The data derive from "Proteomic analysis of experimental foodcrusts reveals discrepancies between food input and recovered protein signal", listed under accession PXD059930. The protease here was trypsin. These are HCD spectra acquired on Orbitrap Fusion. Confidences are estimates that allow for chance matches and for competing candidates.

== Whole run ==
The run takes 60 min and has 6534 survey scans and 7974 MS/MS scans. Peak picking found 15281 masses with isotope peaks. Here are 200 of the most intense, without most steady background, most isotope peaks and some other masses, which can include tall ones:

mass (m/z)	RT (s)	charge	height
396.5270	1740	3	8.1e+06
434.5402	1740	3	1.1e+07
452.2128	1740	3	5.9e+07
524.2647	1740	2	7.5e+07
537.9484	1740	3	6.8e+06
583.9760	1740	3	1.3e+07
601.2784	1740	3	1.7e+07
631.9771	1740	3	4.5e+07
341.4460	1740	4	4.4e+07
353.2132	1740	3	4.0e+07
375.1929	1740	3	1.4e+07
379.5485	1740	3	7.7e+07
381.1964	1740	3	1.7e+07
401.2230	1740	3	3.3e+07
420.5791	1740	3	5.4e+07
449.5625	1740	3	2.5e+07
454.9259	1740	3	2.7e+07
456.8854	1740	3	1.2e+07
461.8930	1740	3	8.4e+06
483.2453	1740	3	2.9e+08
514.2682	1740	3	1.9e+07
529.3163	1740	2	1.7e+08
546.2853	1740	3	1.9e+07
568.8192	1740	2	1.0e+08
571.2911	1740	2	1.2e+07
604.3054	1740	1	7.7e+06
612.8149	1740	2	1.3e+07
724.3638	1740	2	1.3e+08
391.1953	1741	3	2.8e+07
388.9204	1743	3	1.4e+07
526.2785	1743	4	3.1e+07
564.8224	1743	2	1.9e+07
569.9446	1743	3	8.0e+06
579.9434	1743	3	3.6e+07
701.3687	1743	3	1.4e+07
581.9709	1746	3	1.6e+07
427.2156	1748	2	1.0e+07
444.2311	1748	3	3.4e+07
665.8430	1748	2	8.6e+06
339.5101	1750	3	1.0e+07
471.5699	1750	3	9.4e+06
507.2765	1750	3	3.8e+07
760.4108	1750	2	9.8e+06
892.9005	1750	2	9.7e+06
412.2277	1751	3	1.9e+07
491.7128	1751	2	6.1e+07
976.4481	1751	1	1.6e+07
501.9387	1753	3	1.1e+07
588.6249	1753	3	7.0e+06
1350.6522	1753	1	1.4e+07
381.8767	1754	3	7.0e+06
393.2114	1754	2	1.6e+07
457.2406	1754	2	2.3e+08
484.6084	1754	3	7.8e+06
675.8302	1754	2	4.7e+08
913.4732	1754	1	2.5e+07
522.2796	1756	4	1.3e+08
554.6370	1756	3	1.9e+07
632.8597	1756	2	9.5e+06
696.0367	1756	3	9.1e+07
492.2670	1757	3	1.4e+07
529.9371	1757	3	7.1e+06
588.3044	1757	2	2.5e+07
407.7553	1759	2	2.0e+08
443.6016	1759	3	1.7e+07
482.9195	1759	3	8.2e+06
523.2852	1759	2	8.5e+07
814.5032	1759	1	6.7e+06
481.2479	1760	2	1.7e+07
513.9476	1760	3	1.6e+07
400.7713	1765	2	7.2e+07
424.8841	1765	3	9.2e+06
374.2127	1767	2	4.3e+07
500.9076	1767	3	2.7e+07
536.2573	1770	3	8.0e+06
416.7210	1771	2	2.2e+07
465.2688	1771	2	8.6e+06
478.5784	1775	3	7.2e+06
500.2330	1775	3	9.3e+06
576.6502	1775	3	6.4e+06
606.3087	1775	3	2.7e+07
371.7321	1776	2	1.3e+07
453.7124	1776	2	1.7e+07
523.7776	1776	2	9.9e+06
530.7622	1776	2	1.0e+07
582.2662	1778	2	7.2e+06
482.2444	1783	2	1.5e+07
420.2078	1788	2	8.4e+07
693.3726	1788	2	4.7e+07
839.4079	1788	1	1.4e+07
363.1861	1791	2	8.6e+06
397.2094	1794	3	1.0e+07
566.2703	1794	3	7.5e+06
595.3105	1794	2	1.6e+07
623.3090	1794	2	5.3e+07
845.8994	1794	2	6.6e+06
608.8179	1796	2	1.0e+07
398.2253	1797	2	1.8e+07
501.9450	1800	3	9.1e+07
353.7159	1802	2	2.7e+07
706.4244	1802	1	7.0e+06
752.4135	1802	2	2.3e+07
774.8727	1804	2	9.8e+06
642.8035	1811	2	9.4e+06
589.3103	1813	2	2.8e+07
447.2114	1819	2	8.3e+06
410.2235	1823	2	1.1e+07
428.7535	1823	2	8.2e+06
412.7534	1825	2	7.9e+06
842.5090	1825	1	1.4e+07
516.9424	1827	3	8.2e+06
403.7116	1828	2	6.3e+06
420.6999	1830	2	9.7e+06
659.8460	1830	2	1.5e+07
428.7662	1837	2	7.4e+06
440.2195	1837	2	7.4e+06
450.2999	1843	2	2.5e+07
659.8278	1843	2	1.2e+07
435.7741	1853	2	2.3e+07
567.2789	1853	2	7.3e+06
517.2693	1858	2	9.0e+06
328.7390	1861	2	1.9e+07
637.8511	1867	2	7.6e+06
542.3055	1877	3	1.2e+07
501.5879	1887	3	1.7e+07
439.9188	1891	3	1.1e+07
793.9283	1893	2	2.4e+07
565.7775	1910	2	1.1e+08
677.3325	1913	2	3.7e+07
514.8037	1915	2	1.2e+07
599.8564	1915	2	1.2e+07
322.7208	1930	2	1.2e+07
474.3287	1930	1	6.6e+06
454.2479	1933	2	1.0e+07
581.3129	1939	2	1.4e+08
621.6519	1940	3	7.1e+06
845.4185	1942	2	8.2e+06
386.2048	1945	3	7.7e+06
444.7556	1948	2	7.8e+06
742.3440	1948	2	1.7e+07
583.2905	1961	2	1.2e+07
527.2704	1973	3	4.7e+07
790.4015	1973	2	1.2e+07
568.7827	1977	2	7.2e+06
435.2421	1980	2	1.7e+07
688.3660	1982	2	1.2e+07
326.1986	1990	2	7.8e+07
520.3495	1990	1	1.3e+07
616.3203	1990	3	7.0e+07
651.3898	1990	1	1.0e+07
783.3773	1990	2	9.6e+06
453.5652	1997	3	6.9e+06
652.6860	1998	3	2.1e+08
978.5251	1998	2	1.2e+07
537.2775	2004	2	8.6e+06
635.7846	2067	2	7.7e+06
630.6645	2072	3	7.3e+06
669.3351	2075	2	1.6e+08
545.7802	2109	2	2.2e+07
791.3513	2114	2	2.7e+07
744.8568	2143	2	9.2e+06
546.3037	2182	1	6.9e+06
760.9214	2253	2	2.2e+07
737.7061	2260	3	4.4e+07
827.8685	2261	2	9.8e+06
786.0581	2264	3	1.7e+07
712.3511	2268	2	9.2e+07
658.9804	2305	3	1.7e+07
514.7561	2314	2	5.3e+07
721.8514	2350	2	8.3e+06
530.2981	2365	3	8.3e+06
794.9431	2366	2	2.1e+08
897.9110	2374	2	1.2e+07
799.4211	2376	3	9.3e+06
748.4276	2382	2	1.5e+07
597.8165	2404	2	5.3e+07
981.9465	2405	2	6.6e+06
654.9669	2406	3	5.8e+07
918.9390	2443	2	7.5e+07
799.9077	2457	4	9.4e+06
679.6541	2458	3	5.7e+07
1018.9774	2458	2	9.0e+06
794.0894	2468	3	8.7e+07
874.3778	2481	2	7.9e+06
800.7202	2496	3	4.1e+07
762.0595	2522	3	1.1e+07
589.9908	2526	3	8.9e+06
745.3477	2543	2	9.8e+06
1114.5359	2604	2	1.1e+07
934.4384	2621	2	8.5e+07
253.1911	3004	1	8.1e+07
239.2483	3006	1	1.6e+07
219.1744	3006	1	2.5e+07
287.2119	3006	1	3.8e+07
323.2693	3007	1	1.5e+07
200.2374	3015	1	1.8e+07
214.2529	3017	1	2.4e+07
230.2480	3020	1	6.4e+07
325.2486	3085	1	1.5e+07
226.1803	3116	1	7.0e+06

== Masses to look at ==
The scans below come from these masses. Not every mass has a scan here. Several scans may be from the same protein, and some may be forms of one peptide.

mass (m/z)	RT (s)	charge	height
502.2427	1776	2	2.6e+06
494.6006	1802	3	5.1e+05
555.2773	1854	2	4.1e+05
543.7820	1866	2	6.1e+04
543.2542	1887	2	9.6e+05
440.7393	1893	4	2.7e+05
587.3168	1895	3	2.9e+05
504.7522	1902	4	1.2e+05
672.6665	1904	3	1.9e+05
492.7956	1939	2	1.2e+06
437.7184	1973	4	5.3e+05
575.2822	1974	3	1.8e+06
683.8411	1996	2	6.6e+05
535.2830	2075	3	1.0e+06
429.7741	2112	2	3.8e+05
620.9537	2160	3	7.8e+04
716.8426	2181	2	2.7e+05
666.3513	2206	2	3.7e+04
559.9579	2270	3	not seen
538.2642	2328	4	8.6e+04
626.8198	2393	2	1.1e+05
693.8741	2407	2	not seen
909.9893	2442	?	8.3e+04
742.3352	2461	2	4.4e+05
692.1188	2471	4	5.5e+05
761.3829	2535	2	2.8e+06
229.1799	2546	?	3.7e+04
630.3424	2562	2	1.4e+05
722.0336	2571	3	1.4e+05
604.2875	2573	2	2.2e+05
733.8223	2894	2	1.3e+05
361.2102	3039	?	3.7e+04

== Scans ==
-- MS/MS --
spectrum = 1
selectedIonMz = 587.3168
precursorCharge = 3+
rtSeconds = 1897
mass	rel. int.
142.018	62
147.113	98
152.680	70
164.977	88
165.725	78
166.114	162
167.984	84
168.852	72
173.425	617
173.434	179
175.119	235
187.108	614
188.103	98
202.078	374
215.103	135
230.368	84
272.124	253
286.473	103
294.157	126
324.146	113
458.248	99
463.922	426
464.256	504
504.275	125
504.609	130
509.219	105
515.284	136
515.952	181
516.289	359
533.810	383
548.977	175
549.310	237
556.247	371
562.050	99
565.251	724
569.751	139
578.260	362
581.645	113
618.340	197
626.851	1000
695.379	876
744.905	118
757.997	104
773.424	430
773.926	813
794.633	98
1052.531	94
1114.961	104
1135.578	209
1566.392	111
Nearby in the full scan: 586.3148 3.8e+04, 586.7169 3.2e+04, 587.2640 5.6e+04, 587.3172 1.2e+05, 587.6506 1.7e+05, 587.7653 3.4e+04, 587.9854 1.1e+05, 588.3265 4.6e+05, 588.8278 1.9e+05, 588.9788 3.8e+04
Best hit: DVGVHWVILGHSERR - 0.99
Fragment ions: y2^2 (166.114), y1 (175.119), a2 (187.108), b2 (215.103), b3 (272.124), int GVH (294.157), y13^3 (515.952), y9^2 (533.810), y14^3 (548.977), y14^3 isotope (549.310), precursor-NH3^3 (581.645), y10-NH3^2 (618.340), y10^2 (626.851), y11^2 (695.379), y13^2 (773.424)

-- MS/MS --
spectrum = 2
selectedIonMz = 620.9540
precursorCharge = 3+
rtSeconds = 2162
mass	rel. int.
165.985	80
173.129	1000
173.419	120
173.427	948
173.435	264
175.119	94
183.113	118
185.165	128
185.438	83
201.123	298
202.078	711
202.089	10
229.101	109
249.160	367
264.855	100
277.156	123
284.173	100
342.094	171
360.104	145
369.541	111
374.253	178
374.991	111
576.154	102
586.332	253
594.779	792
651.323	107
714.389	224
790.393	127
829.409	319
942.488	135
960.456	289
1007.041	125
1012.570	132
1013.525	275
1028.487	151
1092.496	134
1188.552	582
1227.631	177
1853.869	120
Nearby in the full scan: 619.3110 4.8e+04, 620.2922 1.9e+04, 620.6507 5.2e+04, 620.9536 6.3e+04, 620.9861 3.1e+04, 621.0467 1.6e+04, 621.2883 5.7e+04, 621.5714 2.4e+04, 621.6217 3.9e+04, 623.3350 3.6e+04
Best hit: SLEDDLPMMDQPDKAR - 0.99
Fragment ions: a2 (173.129), y1 (175.119), b2-H2O (183.113), b2 (201.123), int PM (229.101), int EDD-H2O (342.094), int EDD (360.104), y3 (374.253), y5 (586.332), y10^2 (594.779), y11^2 (651.323), y6 (714.389), y7 (829.409), y8 (960.456), y10 (1188.552)

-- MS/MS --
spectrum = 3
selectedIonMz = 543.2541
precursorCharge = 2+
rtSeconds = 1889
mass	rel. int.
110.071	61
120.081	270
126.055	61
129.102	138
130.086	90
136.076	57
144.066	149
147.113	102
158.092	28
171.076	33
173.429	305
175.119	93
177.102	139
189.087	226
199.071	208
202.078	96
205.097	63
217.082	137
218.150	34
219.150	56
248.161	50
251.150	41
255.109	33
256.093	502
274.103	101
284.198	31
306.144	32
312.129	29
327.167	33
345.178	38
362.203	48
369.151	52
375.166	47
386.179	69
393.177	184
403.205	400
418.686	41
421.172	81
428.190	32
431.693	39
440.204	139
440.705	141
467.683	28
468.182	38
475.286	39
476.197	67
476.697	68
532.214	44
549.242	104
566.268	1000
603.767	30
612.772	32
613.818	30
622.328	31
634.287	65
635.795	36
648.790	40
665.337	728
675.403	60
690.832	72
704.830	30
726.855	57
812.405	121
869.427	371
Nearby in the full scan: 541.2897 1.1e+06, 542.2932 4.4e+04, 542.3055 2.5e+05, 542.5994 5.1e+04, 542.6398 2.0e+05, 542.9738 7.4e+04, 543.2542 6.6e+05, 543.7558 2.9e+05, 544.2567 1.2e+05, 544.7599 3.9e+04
Best hit: DTGFVYGGNR - 0.99
Fragment ions: F immonium (120.081), Y immonium (136.076), y1-NH3 (158.092), y1 (175.119), int GF-CO (177.102), a2 (189.087), b2-H2O (199.071), int GF (205.097), b2 (217.082), b3-H2O (256.093), b3 (274.103), int TGF (306.144), y4-NH3 (386.179), a4 (393.177), y4 (403.205), b4 (421.172), y5-NH3 (549.242), y5 (566.268), y6 (665.337), y7 (812.405), y8 (869.427)

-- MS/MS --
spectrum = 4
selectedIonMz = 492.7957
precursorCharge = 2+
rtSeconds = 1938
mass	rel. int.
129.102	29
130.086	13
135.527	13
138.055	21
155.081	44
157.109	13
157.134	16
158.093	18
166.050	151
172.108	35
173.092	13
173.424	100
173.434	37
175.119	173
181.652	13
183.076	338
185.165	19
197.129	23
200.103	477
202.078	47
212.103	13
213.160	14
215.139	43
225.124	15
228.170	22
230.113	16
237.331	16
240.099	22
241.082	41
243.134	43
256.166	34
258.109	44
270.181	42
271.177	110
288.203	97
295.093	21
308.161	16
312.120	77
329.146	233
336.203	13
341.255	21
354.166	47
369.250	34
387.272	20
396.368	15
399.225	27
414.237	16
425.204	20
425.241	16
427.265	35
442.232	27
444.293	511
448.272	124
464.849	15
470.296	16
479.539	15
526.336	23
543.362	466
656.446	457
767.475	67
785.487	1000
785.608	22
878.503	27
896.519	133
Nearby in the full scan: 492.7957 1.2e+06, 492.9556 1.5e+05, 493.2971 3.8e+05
Best hit: AQELVGVIR - 0.99
Fragment ions: y1-H2O (157.109), y1-NH3 (158.093), a2 (172.108), y1 (175.119), b2-NH3 (183.076), int LV-CO (185.165), b2 (200.103), int LV (213.160), int EL-CO (215.139), int EL-H2O (225.124), int QE-CO (230.113), int QE-H2O (240.099), int EL (243.134), int VGV (256.166), int QE (258.109), int LVG (270.181), y2-NH3 (271.177), y2 (288.203), b3-NH3 (312.120), b3 (329.146), int LVGV (369.250), y3 (387.272), int ELVG (399.225), a4 (414.237), b4-NH3 (425.204), y4-NH3 (427.265), b4 (442.232), y4 (444.293), y8-H2O^2 (448.272), y5-NH3 (526.336), y5 (543.362), y6 (656.446), y7-H2O (767.475), y7 (785.487), y8-NH3 (896.519)

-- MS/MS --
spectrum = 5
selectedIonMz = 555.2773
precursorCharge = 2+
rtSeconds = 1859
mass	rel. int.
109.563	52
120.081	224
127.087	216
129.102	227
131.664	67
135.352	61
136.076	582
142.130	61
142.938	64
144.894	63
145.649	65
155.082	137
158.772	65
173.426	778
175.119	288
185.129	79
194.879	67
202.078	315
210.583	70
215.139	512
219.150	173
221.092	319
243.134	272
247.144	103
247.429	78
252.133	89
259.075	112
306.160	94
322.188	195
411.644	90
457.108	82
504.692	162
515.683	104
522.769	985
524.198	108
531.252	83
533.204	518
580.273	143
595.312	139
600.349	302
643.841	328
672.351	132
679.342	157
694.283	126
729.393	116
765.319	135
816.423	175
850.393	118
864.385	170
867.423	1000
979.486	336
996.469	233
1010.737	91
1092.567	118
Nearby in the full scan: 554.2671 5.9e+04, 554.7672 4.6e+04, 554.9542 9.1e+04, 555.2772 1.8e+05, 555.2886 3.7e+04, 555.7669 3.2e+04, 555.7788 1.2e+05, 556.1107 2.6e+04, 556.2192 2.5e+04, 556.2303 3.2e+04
Best hit: IESTVEEFR - 0.99
Fragment ions: F immonium (120.081), y1 (175.119), a2 (215.139), b2 (243.134), y2 (322.188), y4 (580.273), y5 (679.342), y7-NH3 (850.393), y7 (867.423), y8 (996.469)

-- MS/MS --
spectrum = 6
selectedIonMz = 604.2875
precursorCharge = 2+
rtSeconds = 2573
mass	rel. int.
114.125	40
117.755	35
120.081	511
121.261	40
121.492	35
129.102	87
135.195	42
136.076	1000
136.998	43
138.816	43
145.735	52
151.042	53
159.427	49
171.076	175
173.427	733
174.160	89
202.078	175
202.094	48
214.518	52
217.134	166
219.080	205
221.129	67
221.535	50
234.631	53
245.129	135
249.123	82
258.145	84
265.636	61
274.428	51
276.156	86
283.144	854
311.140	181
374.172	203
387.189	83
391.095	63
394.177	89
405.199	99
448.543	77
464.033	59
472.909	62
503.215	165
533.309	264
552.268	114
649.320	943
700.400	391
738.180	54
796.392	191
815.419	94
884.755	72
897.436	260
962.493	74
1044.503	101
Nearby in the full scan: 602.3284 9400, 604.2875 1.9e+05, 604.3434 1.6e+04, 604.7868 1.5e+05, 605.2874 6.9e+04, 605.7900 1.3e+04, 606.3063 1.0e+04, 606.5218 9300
Best hit: YFTFPFEEK - 0.99
Fragment ions: F immonium (120.081), y1-H2O (129.102), Y immonium (136.076), int FP-CO (217.134), int FT-CO (221.129), int FP (245.129), int FT (249.123), y2-H2O (258.145), y2 (276.156), a2 (283.144), b2 (311.140), int PFE (374.172), y3-H2O (387.189), b3-H2O (394.177), y3 (405.199), int PFEE (503.215), y4 (552.268), y5 (649.320), y6 (796.392), y7 (897.436), y8 (1044.503)

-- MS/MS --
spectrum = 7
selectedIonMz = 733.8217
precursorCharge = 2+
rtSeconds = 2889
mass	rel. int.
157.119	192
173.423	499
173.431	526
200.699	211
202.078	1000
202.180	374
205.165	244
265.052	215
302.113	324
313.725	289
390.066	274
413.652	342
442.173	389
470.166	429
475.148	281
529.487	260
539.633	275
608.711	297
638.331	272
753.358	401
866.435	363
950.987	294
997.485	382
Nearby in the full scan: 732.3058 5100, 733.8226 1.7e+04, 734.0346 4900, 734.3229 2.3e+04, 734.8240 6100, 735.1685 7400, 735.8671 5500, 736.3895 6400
Best hit: (-17.03)-QGDWMIDYVSNR - 0.90
Fragment ions: a4 (442.173), b4 (470.166), y5 (638.331), y6 (753.358), y7 (866.435), y8 (997.485)

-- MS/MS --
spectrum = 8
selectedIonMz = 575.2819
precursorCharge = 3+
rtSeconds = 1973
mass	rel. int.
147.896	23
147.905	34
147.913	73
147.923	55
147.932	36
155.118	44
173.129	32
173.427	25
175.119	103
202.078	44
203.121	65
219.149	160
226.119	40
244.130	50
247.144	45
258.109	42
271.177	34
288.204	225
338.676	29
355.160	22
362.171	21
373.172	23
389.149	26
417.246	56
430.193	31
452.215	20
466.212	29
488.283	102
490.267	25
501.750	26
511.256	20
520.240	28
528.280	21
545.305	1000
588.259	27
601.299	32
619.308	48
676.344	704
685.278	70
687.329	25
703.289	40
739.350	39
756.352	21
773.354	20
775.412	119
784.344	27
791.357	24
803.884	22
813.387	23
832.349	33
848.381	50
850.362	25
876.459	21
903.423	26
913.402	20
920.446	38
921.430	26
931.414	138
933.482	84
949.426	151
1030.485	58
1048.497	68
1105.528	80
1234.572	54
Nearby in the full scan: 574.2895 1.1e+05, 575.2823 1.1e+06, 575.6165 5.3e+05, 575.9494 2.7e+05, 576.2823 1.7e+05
Best hit: unknown

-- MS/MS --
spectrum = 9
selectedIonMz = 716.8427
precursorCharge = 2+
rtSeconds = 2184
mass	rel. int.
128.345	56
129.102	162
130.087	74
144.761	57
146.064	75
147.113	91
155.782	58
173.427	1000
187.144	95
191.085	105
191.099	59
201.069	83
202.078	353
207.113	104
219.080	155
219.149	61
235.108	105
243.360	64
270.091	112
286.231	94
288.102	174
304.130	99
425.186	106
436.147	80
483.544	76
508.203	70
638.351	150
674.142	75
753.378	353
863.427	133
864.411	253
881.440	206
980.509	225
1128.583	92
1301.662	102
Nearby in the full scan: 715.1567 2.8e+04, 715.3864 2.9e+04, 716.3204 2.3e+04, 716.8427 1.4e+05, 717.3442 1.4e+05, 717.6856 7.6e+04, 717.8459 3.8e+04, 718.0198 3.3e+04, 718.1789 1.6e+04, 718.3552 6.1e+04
Best hit: MSSFVQN(+0.98)GSTFVK - 0.99
Fragment ions: y1-H2O (129.102), y1-NH3 (130.087), y1 (147.113), a2 (191.085), b2-H2O (201.069), int SF-CO (207.113), b2 (219.080), int SF (235.108), b3-H2O (288.102), y6 (638.351), y7 (753.378), y8-H2O (863.427), y8-NH3 (864.411), y8 (881.440), y9 (980.509)

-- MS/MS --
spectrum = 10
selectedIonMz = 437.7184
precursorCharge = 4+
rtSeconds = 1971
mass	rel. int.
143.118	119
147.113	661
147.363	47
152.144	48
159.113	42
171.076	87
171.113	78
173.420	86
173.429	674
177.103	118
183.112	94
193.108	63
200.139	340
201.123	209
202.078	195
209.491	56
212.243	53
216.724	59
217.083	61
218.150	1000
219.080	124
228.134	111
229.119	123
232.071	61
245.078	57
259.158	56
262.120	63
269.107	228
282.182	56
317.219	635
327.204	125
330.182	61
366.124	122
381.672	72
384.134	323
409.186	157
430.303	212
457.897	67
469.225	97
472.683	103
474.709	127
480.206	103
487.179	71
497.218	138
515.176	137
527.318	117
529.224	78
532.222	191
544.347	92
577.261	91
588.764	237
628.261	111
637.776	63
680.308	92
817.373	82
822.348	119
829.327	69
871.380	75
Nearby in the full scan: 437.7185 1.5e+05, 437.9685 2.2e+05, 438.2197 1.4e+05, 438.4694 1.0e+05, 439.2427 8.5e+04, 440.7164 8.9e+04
Best hit: IDMHMKDEGFNIVAK - 0.99
Fragment ions: y1 (147.113), y3^2 (159.113), y2-H2O (200.139), a2 (201.123), y2 (218.150), b2 (229.119), y3 (317.219), int NIV (327.204), int DMH (384.134), y4 (430.303), a4 (469.225), b4 (497.218), int DMHM (515.176), y5-NH3 (527.318), b9^2 (529.224), y5 (544.347), b5 (628.261), b7 (871.380)

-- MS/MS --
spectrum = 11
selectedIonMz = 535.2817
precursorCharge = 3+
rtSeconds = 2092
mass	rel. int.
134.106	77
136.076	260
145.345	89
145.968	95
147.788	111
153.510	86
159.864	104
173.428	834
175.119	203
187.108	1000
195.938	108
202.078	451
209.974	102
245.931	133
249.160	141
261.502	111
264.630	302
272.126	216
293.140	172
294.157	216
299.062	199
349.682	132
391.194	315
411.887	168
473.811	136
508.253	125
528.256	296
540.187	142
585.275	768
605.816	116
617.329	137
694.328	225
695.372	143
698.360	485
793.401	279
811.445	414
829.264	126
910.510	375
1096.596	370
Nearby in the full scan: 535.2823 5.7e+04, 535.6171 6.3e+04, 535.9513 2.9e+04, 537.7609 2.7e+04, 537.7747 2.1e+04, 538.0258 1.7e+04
Compared with scan 1, the neutral mass is about 156.11 Da lighter. The peaks in common include that scan's b3 and y1. Moved by the same mass, divided by the ion's charge: scan 1's y11^2 to 617.329 (y10^2 here), y13^2 to 695.372 (y12^2 here).
Best hit: DVGVHWVILGHSER - 0.99
Fragment ions: y1 (175.119), a2 (187.108), y4^2 (264.630), b3 (272.126), y5^2 (293.140), int GVH (294.157), y6^2 (349.682), y3 (391.194), b5 (508.253), y4 (528.256), y5 (585.275), y10^2 (617.329), b6 (694.328), y12^2 (695.372), y6 (698.360), b7 (793.401), y7 (811.445), y8 (910.510), y9 (1096.596)

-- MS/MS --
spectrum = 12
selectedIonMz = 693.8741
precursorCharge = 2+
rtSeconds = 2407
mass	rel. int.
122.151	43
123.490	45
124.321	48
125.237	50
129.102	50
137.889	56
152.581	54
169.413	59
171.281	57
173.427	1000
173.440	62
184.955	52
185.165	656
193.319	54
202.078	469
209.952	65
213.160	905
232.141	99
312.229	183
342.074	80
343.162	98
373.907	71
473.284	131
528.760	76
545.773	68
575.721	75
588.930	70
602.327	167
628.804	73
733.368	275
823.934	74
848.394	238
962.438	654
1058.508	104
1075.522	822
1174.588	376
Best hit: VLVLNDMEQLGR - 0.99
Fragment ions: a2 (185.165), b2 (213.160), y2 (232.141), b3 (312.229), int LND (343.162), y4 (473.284), y5 (602.327), y6 (733.368), y7 (848.394), y8 (962.438), y9 (1075.522), y10 (1174.588)

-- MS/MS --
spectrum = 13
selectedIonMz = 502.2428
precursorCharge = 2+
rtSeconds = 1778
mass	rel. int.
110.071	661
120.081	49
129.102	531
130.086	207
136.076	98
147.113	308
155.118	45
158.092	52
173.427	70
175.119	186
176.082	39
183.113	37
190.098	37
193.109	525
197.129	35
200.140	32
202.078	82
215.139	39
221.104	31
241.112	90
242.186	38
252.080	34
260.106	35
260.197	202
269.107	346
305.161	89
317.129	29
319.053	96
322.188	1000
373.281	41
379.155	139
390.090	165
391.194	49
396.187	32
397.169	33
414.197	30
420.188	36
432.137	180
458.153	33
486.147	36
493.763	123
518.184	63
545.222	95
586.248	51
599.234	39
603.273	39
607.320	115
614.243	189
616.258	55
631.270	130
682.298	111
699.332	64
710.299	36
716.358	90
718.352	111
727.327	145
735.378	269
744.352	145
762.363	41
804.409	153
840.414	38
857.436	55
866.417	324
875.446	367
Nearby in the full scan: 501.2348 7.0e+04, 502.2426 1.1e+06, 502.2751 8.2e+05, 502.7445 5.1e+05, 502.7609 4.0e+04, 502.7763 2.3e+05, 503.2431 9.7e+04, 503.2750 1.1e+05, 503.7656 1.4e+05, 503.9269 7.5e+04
Best hit: HMQGIDFR - 0.99
Fragment ions: H immonium (110.071), F immonium (120.081), y1-NH3 (158.092), y1 (175.119), a2 (241.112), int MQ (260.106), b2 (269.107), y2-NH3 (305.161), int MQG (317.129), y2 (322.188), b3-H2O (379.155), b3 (397.169), int QGID (414.197), y3-NH3 (420.188), y5 (607.320), b6 (682.298), y6-NH3 (718.352), y6 (735.378), y7 (866.417)

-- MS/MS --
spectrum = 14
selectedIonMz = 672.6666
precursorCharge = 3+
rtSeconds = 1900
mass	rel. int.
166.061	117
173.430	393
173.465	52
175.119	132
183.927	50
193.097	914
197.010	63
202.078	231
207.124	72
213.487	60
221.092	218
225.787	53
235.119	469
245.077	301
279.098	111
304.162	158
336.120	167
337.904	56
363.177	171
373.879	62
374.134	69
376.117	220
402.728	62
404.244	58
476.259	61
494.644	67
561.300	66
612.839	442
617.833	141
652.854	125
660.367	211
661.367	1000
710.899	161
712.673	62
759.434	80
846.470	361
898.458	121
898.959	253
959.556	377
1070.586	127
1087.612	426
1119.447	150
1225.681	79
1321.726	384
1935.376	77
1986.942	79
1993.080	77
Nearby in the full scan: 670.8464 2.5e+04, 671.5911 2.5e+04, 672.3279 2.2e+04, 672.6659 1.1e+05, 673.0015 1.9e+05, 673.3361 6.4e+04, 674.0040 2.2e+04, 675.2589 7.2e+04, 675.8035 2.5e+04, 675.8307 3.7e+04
Best hit: GYDEMVPHQISVVKEER - 0.99
Fragment ions: y1 (175.119), a2 (193.097), int PH-CO (207.124), b2 (221.092), int PH (235.119), int DE (245.077), int YD (279.098), y2 (304.162), b3 (336.120), int PHQ (363.177), int DEM (376.117), y4 (561.300), y10^2 (612.839), y11-NH3^2 (652.854), y5 (660.367), y11^2 (661.367), y12^2 (710.899), y6 (759.434), y7 (846.470), y15^2 (898.458), y15^2 isotope (898.959), y8 (959.556), y9-NH3 (1070.586), y9 (1087.612), y11 (1321.726)

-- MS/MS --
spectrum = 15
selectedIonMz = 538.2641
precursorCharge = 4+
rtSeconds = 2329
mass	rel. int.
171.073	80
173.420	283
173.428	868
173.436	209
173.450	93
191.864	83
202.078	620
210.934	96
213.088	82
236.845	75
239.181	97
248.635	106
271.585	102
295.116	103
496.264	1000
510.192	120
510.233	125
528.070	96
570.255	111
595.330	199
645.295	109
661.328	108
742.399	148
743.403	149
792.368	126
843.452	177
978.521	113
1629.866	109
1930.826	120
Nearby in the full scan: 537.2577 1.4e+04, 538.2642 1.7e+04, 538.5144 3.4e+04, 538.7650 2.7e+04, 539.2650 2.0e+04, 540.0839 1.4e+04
Best hit: FGNKVDMDSALETFVPHSR - 0.90
Fragment ions: y4^2 (248.635), y4 (496.264), y5 (595.330), b12-H2O^2 (645.295), b6 (661.328), y6 (742.399), b7 (792.368), y7 (843.452)

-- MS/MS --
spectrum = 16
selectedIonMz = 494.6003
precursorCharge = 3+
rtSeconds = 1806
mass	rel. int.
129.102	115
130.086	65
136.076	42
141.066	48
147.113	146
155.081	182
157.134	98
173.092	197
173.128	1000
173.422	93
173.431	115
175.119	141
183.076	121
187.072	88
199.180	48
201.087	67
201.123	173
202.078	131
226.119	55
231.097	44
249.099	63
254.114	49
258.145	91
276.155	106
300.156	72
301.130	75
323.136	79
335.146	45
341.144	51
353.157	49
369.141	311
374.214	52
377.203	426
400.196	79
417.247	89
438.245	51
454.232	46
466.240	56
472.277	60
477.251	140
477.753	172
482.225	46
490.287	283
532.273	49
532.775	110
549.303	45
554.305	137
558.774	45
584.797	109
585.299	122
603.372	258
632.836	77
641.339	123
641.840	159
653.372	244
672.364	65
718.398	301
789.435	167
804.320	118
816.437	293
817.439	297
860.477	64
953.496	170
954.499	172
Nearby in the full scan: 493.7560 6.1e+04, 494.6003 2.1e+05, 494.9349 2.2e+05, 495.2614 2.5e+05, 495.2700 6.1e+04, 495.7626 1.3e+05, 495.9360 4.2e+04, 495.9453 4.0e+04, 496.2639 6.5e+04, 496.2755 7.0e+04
Best hit: SILSQHYVHLER - 0.99
Fragment ions: Y immonium (136.076), a2 (173.128), y1 (175.119), b2 (201.123), int SQH-H2O (335.146), int SQH (353.157), int HYV (400.196), y3 (417.247), int LSQH (466.240), y7^2 (477.251), y8-H2O^2 (532.273), y4 (554.305), y9^2 (584.797), y9^2 isotope (585.299), y10^2 (641.339), y10^2 isotope (641.840), y5 (653.372), y6 (816.437), y6 isotope (817.439), y7 (953.496), y7 isotope (954.499)

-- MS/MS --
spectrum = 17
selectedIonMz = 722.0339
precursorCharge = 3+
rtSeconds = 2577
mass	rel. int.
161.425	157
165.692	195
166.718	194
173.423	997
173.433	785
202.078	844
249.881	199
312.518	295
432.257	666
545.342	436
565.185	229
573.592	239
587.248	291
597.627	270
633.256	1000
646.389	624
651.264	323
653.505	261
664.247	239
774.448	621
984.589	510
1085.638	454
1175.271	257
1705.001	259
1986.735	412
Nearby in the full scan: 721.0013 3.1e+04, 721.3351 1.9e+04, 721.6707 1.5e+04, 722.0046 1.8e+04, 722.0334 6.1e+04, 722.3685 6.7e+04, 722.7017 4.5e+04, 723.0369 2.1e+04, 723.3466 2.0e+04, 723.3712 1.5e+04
Best hit: ESGYNMIHFTPLQTLGISR - 0.50 / ESGYNMIHFTPLQTLGLSR - 0.35
Fragment ions under the best match: y4 (432.257), y5 (545.342), y6 (646.389), b6-H2O (664.247), y7 (774.448), y9 (984.589), y10 (1085.638)

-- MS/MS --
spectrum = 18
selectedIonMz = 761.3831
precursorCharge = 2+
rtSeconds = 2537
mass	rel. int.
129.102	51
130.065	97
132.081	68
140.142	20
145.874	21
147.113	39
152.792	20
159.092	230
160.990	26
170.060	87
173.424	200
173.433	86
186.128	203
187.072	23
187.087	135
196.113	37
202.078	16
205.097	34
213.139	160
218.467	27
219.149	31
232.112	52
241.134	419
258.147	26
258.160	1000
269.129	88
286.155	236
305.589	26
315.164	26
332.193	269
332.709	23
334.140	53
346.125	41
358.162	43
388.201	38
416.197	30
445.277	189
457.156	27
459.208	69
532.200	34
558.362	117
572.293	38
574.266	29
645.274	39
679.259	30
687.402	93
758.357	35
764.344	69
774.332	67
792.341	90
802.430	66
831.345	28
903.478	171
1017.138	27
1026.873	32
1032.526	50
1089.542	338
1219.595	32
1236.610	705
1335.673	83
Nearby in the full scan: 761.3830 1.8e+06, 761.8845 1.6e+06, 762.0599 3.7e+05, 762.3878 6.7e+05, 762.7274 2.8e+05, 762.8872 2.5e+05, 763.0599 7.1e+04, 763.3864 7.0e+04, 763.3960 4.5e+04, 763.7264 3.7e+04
Best hit: WVFGETDELIGQK - 0.99
Fragment ions: y1-H2O (129.102), y1 (147.113), W immonium (159.092), int GE (187.072), int FG (205.097), y2-NH3 (258.147), a2 (258.160), b2 (286.155), y3-NH3 (315.164), y3 (332.193), int FGE (334.140), int ETD (346.125), int DEL (358.162), y4 (445.277), int TDEL (459.208), y5 (558.362), y6 (687.402), y7 (802.430), y8 (903.478), y9 (1032.526), y10 (1089.542), y11-NH3 (1219.595), y11 (1236.610), y12 (1335.673)

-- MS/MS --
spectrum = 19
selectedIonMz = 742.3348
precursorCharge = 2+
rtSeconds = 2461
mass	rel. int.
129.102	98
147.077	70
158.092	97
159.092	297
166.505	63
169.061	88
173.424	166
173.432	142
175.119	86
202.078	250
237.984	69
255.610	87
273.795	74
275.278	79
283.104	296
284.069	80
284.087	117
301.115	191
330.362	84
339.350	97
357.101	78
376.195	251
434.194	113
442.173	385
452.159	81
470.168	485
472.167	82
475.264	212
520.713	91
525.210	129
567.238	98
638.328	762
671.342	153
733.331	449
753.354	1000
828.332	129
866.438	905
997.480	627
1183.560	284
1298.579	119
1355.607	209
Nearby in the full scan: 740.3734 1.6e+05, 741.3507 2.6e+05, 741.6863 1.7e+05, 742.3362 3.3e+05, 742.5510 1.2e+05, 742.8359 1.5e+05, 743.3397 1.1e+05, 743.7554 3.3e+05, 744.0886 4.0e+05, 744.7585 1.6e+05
Compared with scan 7, the neutral mass is about 17.03 Da heavier. Shared peaks include that scan's y5, y6, y7 and y8.
Best hit: QGDWMIDYVSNR - 0.99
Fragment ions: a2 (158.092), W immonium (159.092), b2-NH3 (169.061), y1 (175.119), b3-H2O (283.104), b3-NH3 (284.087), b3 (301.115), y3 (376.195), b4-NH3 (470.168), y4 (475.264), y5 (638.328), precursor-H2O^2 (733.331), y6 (753.354), b7-H2O (828.332), y7 (866.438), y8 (997.480), y9 (1183.560), y10 (1298.579), y11 (1355.607)

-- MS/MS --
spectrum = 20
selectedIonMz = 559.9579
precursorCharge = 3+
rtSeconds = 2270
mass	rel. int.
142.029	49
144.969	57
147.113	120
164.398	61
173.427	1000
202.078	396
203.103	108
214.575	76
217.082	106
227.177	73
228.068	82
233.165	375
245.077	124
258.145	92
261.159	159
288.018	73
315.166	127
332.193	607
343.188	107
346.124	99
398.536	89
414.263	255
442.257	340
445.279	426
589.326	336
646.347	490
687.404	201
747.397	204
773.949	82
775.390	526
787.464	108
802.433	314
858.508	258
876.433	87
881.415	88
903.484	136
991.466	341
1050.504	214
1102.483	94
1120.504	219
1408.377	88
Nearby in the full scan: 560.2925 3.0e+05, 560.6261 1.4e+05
Against scan 18, this peptide measures about 156.10 Da heavier. Shared peaks include that scan's y1, y3, y4, y6, y7 and y8. Shifted by that mass: that scan's b2 to 442.257 (b3 here).
Best hit: RWVFGETDELIGQK - 0.99
Fragment ions: y1 (147.113), int TD (217.082), int LI (227.177), int DE (245.077), y2-NH3 (258.145), y3-NH3 (315.166), y3 (332.193), b2 (343.188), int ETD (346.124), a3 (414.263), b3 (442.257), y4 (445.279), b4 (589.326), b5 (646.347), y6 (687.404), a6 (747.397), b6 (775.390), y7 (802.433), b7 (876.433), y8 (903.484), b8 (991.466), b9 (1120.504)

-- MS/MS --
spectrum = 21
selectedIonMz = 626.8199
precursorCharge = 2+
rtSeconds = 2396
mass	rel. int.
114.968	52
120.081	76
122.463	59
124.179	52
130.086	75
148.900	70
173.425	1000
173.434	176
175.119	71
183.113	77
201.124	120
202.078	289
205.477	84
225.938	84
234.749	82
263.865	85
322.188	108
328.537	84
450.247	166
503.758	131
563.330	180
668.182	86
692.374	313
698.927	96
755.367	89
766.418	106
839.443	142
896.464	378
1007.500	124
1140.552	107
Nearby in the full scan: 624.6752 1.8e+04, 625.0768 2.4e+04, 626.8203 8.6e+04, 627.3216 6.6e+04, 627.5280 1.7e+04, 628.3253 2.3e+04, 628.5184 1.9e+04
Best hit: LDQGFELQFR - 0.99
Fragment ions: F immonium (120.081), y1 (175.119), a2 (201.124), y2 (322.188), y3 (450.247), y8-H2O^2 (503.758), y4 (563.330), y5 (692.374), y6 (839.443), y7 (896.464), y8-NH3 (1007.500)

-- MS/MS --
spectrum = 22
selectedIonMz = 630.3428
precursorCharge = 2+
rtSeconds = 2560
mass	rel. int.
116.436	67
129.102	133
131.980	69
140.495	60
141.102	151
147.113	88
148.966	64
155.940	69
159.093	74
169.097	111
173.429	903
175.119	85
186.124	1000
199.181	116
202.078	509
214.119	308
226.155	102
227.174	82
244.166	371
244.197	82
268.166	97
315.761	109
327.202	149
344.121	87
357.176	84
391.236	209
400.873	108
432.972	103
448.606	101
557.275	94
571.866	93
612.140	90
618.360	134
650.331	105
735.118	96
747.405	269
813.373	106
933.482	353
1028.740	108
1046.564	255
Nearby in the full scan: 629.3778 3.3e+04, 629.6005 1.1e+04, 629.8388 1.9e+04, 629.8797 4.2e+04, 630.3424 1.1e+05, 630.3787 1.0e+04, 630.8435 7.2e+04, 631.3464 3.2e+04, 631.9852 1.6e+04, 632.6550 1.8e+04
Best hit: NVLWEQVFPK - 0.99
Fragment ions: y1-H2O (129.102), y1 (147.113), W immonium (159.093), a2 (186.124), b2 (214.119), y2-H2O (226.155), y2 (244.166), b3 (327.202), int EQV (357.176), y3 (391.236), int LWEQ (557.275), y5 (618.360), y6 (747.405), y7 (933.482), y8 (1046.564)

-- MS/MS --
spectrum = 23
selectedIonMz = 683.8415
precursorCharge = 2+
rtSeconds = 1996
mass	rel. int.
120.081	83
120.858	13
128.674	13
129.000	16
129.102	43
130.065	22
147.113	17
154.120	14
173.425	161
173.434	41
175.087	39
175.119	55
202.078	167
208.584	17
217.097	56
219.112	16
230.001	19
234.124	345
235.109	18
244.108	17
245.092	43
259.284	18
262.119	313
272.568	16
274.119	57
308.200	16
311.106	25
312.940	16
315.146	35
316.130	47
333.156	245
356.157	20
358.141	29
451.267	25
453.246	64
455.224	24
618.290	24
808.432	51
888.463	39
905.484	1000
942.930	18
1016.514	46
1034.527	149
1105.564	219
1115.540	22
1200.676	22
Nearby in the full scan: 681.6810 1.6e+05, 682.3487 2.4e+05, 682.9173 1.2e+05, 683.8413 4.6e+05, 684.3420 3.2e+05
Best hit: NFAEPGSNVYIR - 0.60 / NFAEPGSNVYLR - 0.40
Fragment ions under the best match: F immonium (120.081), y1 (175.119), int FA (219.112), a2 (234.124), b2-H2O (244.108), b2-NH3 (245.092), b2 (262.119), b3-H2O (315.146), b3-NH3 (316.130), b3 (333.156), int PGSN (356.157), y3 (451.267), y8^2 (453.246), int PGSNV (455.224), int PGSNVY (618.290), y7 (808.432), y8-NH3 (888.463), y8 (905.484), y9-H2O (1016.514), y9 (1034.527), y10 (1105.564)

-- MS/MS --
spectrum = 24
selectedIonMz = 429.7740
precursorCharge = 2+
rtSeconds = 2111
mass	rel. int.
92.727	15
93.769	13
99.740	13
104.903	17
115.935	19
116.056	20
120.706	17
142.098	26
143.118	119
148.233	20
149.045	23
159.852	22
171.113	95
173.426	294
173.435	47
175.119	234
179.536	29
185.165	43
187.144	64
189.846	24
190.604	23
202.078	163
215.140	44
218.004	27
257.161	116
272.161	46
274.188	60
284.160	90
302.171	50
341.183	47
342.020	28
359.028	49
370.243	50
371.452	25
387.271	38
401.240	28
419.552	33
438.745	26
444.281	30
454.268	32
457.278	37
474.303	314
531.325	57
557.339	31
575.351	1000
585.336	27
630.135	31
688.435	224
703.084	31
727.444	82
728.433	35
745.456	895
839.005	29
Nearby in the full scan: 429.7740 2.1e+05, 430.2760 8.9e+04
Best hit: LGITSLVR - 0.99
Fragment ions: a2 (143.118), b2 (171.113), y1 (175.119), int IT-CO (187.144), int IT (215.140), y2-NH3 (257.161), int GIT (272.161), y2 (274.188), int ITS-H2O (284.160), int ITS (302.171), y3-NH3 (370.243), y3 (387.271), int TSLV (401.240), b5-H2O (454.268), y4-NH3 (457.278), y4 (474.303), y5-H2O (557.339), y5 (575.351), y6 (688.435), y7-H2O (727.444), y7-NH3 (728.433), y7 (745.456)

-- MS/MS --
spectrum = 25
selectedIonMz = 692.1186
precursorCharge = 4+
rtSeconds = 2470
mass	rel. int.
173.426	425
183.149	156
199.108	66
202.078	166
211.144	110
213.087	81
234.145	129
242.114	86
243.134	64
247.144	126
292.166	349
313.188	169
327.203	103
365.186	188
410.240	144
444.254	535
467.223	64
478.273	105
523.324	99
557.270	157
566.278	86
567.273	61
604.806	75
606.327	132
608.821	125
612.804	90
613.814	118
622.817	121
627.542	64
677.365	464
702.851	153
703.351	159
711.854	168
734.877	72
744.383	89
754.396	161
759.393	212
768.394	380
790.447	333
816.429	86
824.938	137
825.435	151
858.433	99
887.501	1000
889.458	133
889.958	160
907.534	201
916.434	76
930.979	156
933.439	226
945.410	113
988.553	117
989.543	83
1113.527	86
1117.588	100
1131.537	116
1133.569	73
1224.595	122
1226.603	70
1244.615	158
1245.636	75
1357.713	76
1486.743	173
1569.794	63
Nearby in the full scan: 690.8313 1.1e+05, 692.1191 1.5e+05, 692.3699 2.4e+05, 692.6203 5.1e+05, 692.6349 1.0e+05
Best hit: YKPGSLPDQHTPTILETPLAQIMSK - 0.99
Fragment ions: int LP-CO (183.149), int TP (199.108), int LP (211.144), int PD (213.087), y2 (234.145), int PGS (242.114), int LE (243.134), b2 (292.166), int LAQ (313.188), y3 (365.186), int PLAQ (410.240), y8^2 (444.254), y4 (478.273), int PLAQI (523.324), int PGSLPD (567.273), y5 (606.327), b11^2 (612.804), y6 (677.365), b13-H2O^2 (702.851), b13-H2O^2 isotope (703.351), b13^2 (711.854), b14-H2O^2 (759.393), b14^2 (768.394), y7 (790.447), b15-NH3^2 (816.429), b15^2 (824.938), y23^3 (825.435), b8 (858.433), y8 (887.501), b16^2 (889.458), b16^2 isotope (889.958), b17-H2O^2 (930.979), y9 (988.553), y10 (1117.588), b11 (1224.595)

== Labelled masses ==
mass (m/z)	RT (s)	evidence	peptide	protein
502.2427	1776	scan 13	HMQGIDFR	Glycogen debranching enzyme (A0A1S3QZX8)
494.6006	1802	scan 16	SILSQHYVHLER	Glycogen debranching enzyme (A0A1S3QZX8)
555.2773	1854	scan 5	IESTVEEFR	Glycogen debranching enzyme (A0A1S3QZX8)
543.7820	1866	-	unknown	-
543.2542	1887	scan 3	DTGFVYGGNR	Glycogen debranching enzyme (A0A1S3QZX8)
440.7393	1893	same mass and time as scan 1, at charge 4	DVGVHWVILGHSERR	Triosephosphate isomerase (A0A1S3P5Q0)
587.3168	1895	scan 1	DVGVHWVILGHSERR	Triosephosphate isomerase (A0A1S3P5Q0)
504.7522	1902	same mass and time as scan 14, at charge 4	GYDEMVPHQISVVKEER	Glycogen debranching enzyme (A0A1S3QZX8)
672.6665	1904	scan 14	GYDEMVPHQISVVKEER	Glycogen debranching enzyme (A0A1S3QZX8)
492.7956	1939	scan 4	AQELVGVIR	Glycogen debranching enzyme (A0A1S3QZX8)
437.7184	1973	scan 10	IDMHMKDEGFNIVAK	Glycogen debranching enzyme (A0A1S3QZX8)
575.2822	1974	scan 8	unknown	-
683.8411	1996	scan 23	NFAEPGSNVYIR (I or L uncertain)	Glycogen debranching enzyme (A0A1S3QZX8)
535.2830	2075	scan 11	DVGVHWVILGHSER	Triosephosphate isomerase (A0A1S3P5Q0)
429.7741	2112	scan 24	LGITSLVR	Glycogen debranching enzyme (A0A1S3QZX8)
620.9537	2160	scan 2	SLEDDLPMMDQPDKAR	Glycogen debranching enzyme (A0A1S3QZX8)
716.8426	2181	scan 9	MSSFVQN(+0.98)GSTFVK	Glycogen debranching enzyme (A0A1S3QZX8)
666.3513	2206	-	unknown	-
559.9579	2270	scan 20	RWVFGETDELIGQK	Triosephosphate isomerase (A0A1S3P5Q0)
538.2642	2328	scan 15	FGNKVDMDSALETFVPHSR	Glycogen debranching enzyme (A0A1S3QZX8)
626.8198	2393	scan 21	LDQGFELQFR	Glycogen debranching enzyme (A0A1S3QZX8)
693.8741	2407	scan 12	VLVLNDMEQLGR	Glycogen debranching enzyme (A0A1S3QZX8)
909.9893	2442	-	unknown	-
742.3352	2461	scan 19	QGDWMIDYVSNR	Glycogen debranching enzyme (A0A1S3QZX8)
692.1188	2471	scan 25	YKPGSLPDQHTPTILETPLAQIMSK	Glycogen debranching enzyme (A0A1S3QZX8)
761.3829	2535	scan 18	WVFGETDELIGQK	Triosephosphate isomerase (A0A1S3P5Q0)
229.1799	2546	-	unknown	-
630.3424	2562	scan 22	NVLWEQVFPK	Glycogen debranching enzyme (A0A1S3QZX8)
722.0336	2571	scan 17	ESGYNMIHFTPLQTLGISR (I or L uncertain)	Glycogen debranching enzyme (A0A1S3QZX8)
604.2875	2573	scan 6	YFTFPFEEK	Glycogen debranching enzyme (A0A1S3QZX8)
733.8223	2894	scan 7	(-17.03)-QGDWMIDYVSNR	Glycogen debranching enzyme (A0A1S3QZX8)
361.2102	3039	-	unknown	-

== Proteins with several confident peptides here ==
- Scans 1, 11, 18 and 20: 4 peptides of Triosephosphate isomerase (LOC106583351, A0A1S3P5Q0, Salmo salar). These scans cover residues 84-111 of its 247 residues.
- Scans 2, 3, 4, 5, 6, 7, 9, 10, 12, 13, 14, 15, 16, 17, 19, 21, 22, 23, 24 and 25: 19 peptides of Glycogen debranching enzyme (LOC106599117, A0A1S3QZX8, Salmo salar). These scans cover residues 10-21, 26-35, 154-172, 288-297, 308-316, 347-365, 432-456, 473-484, 574-581, 662-678, 859-867, 877-901, 965-976, 1029-1041, 1217-1224, 1232-1246, 1250-1259 and 1489-1500 of its 1538 residues.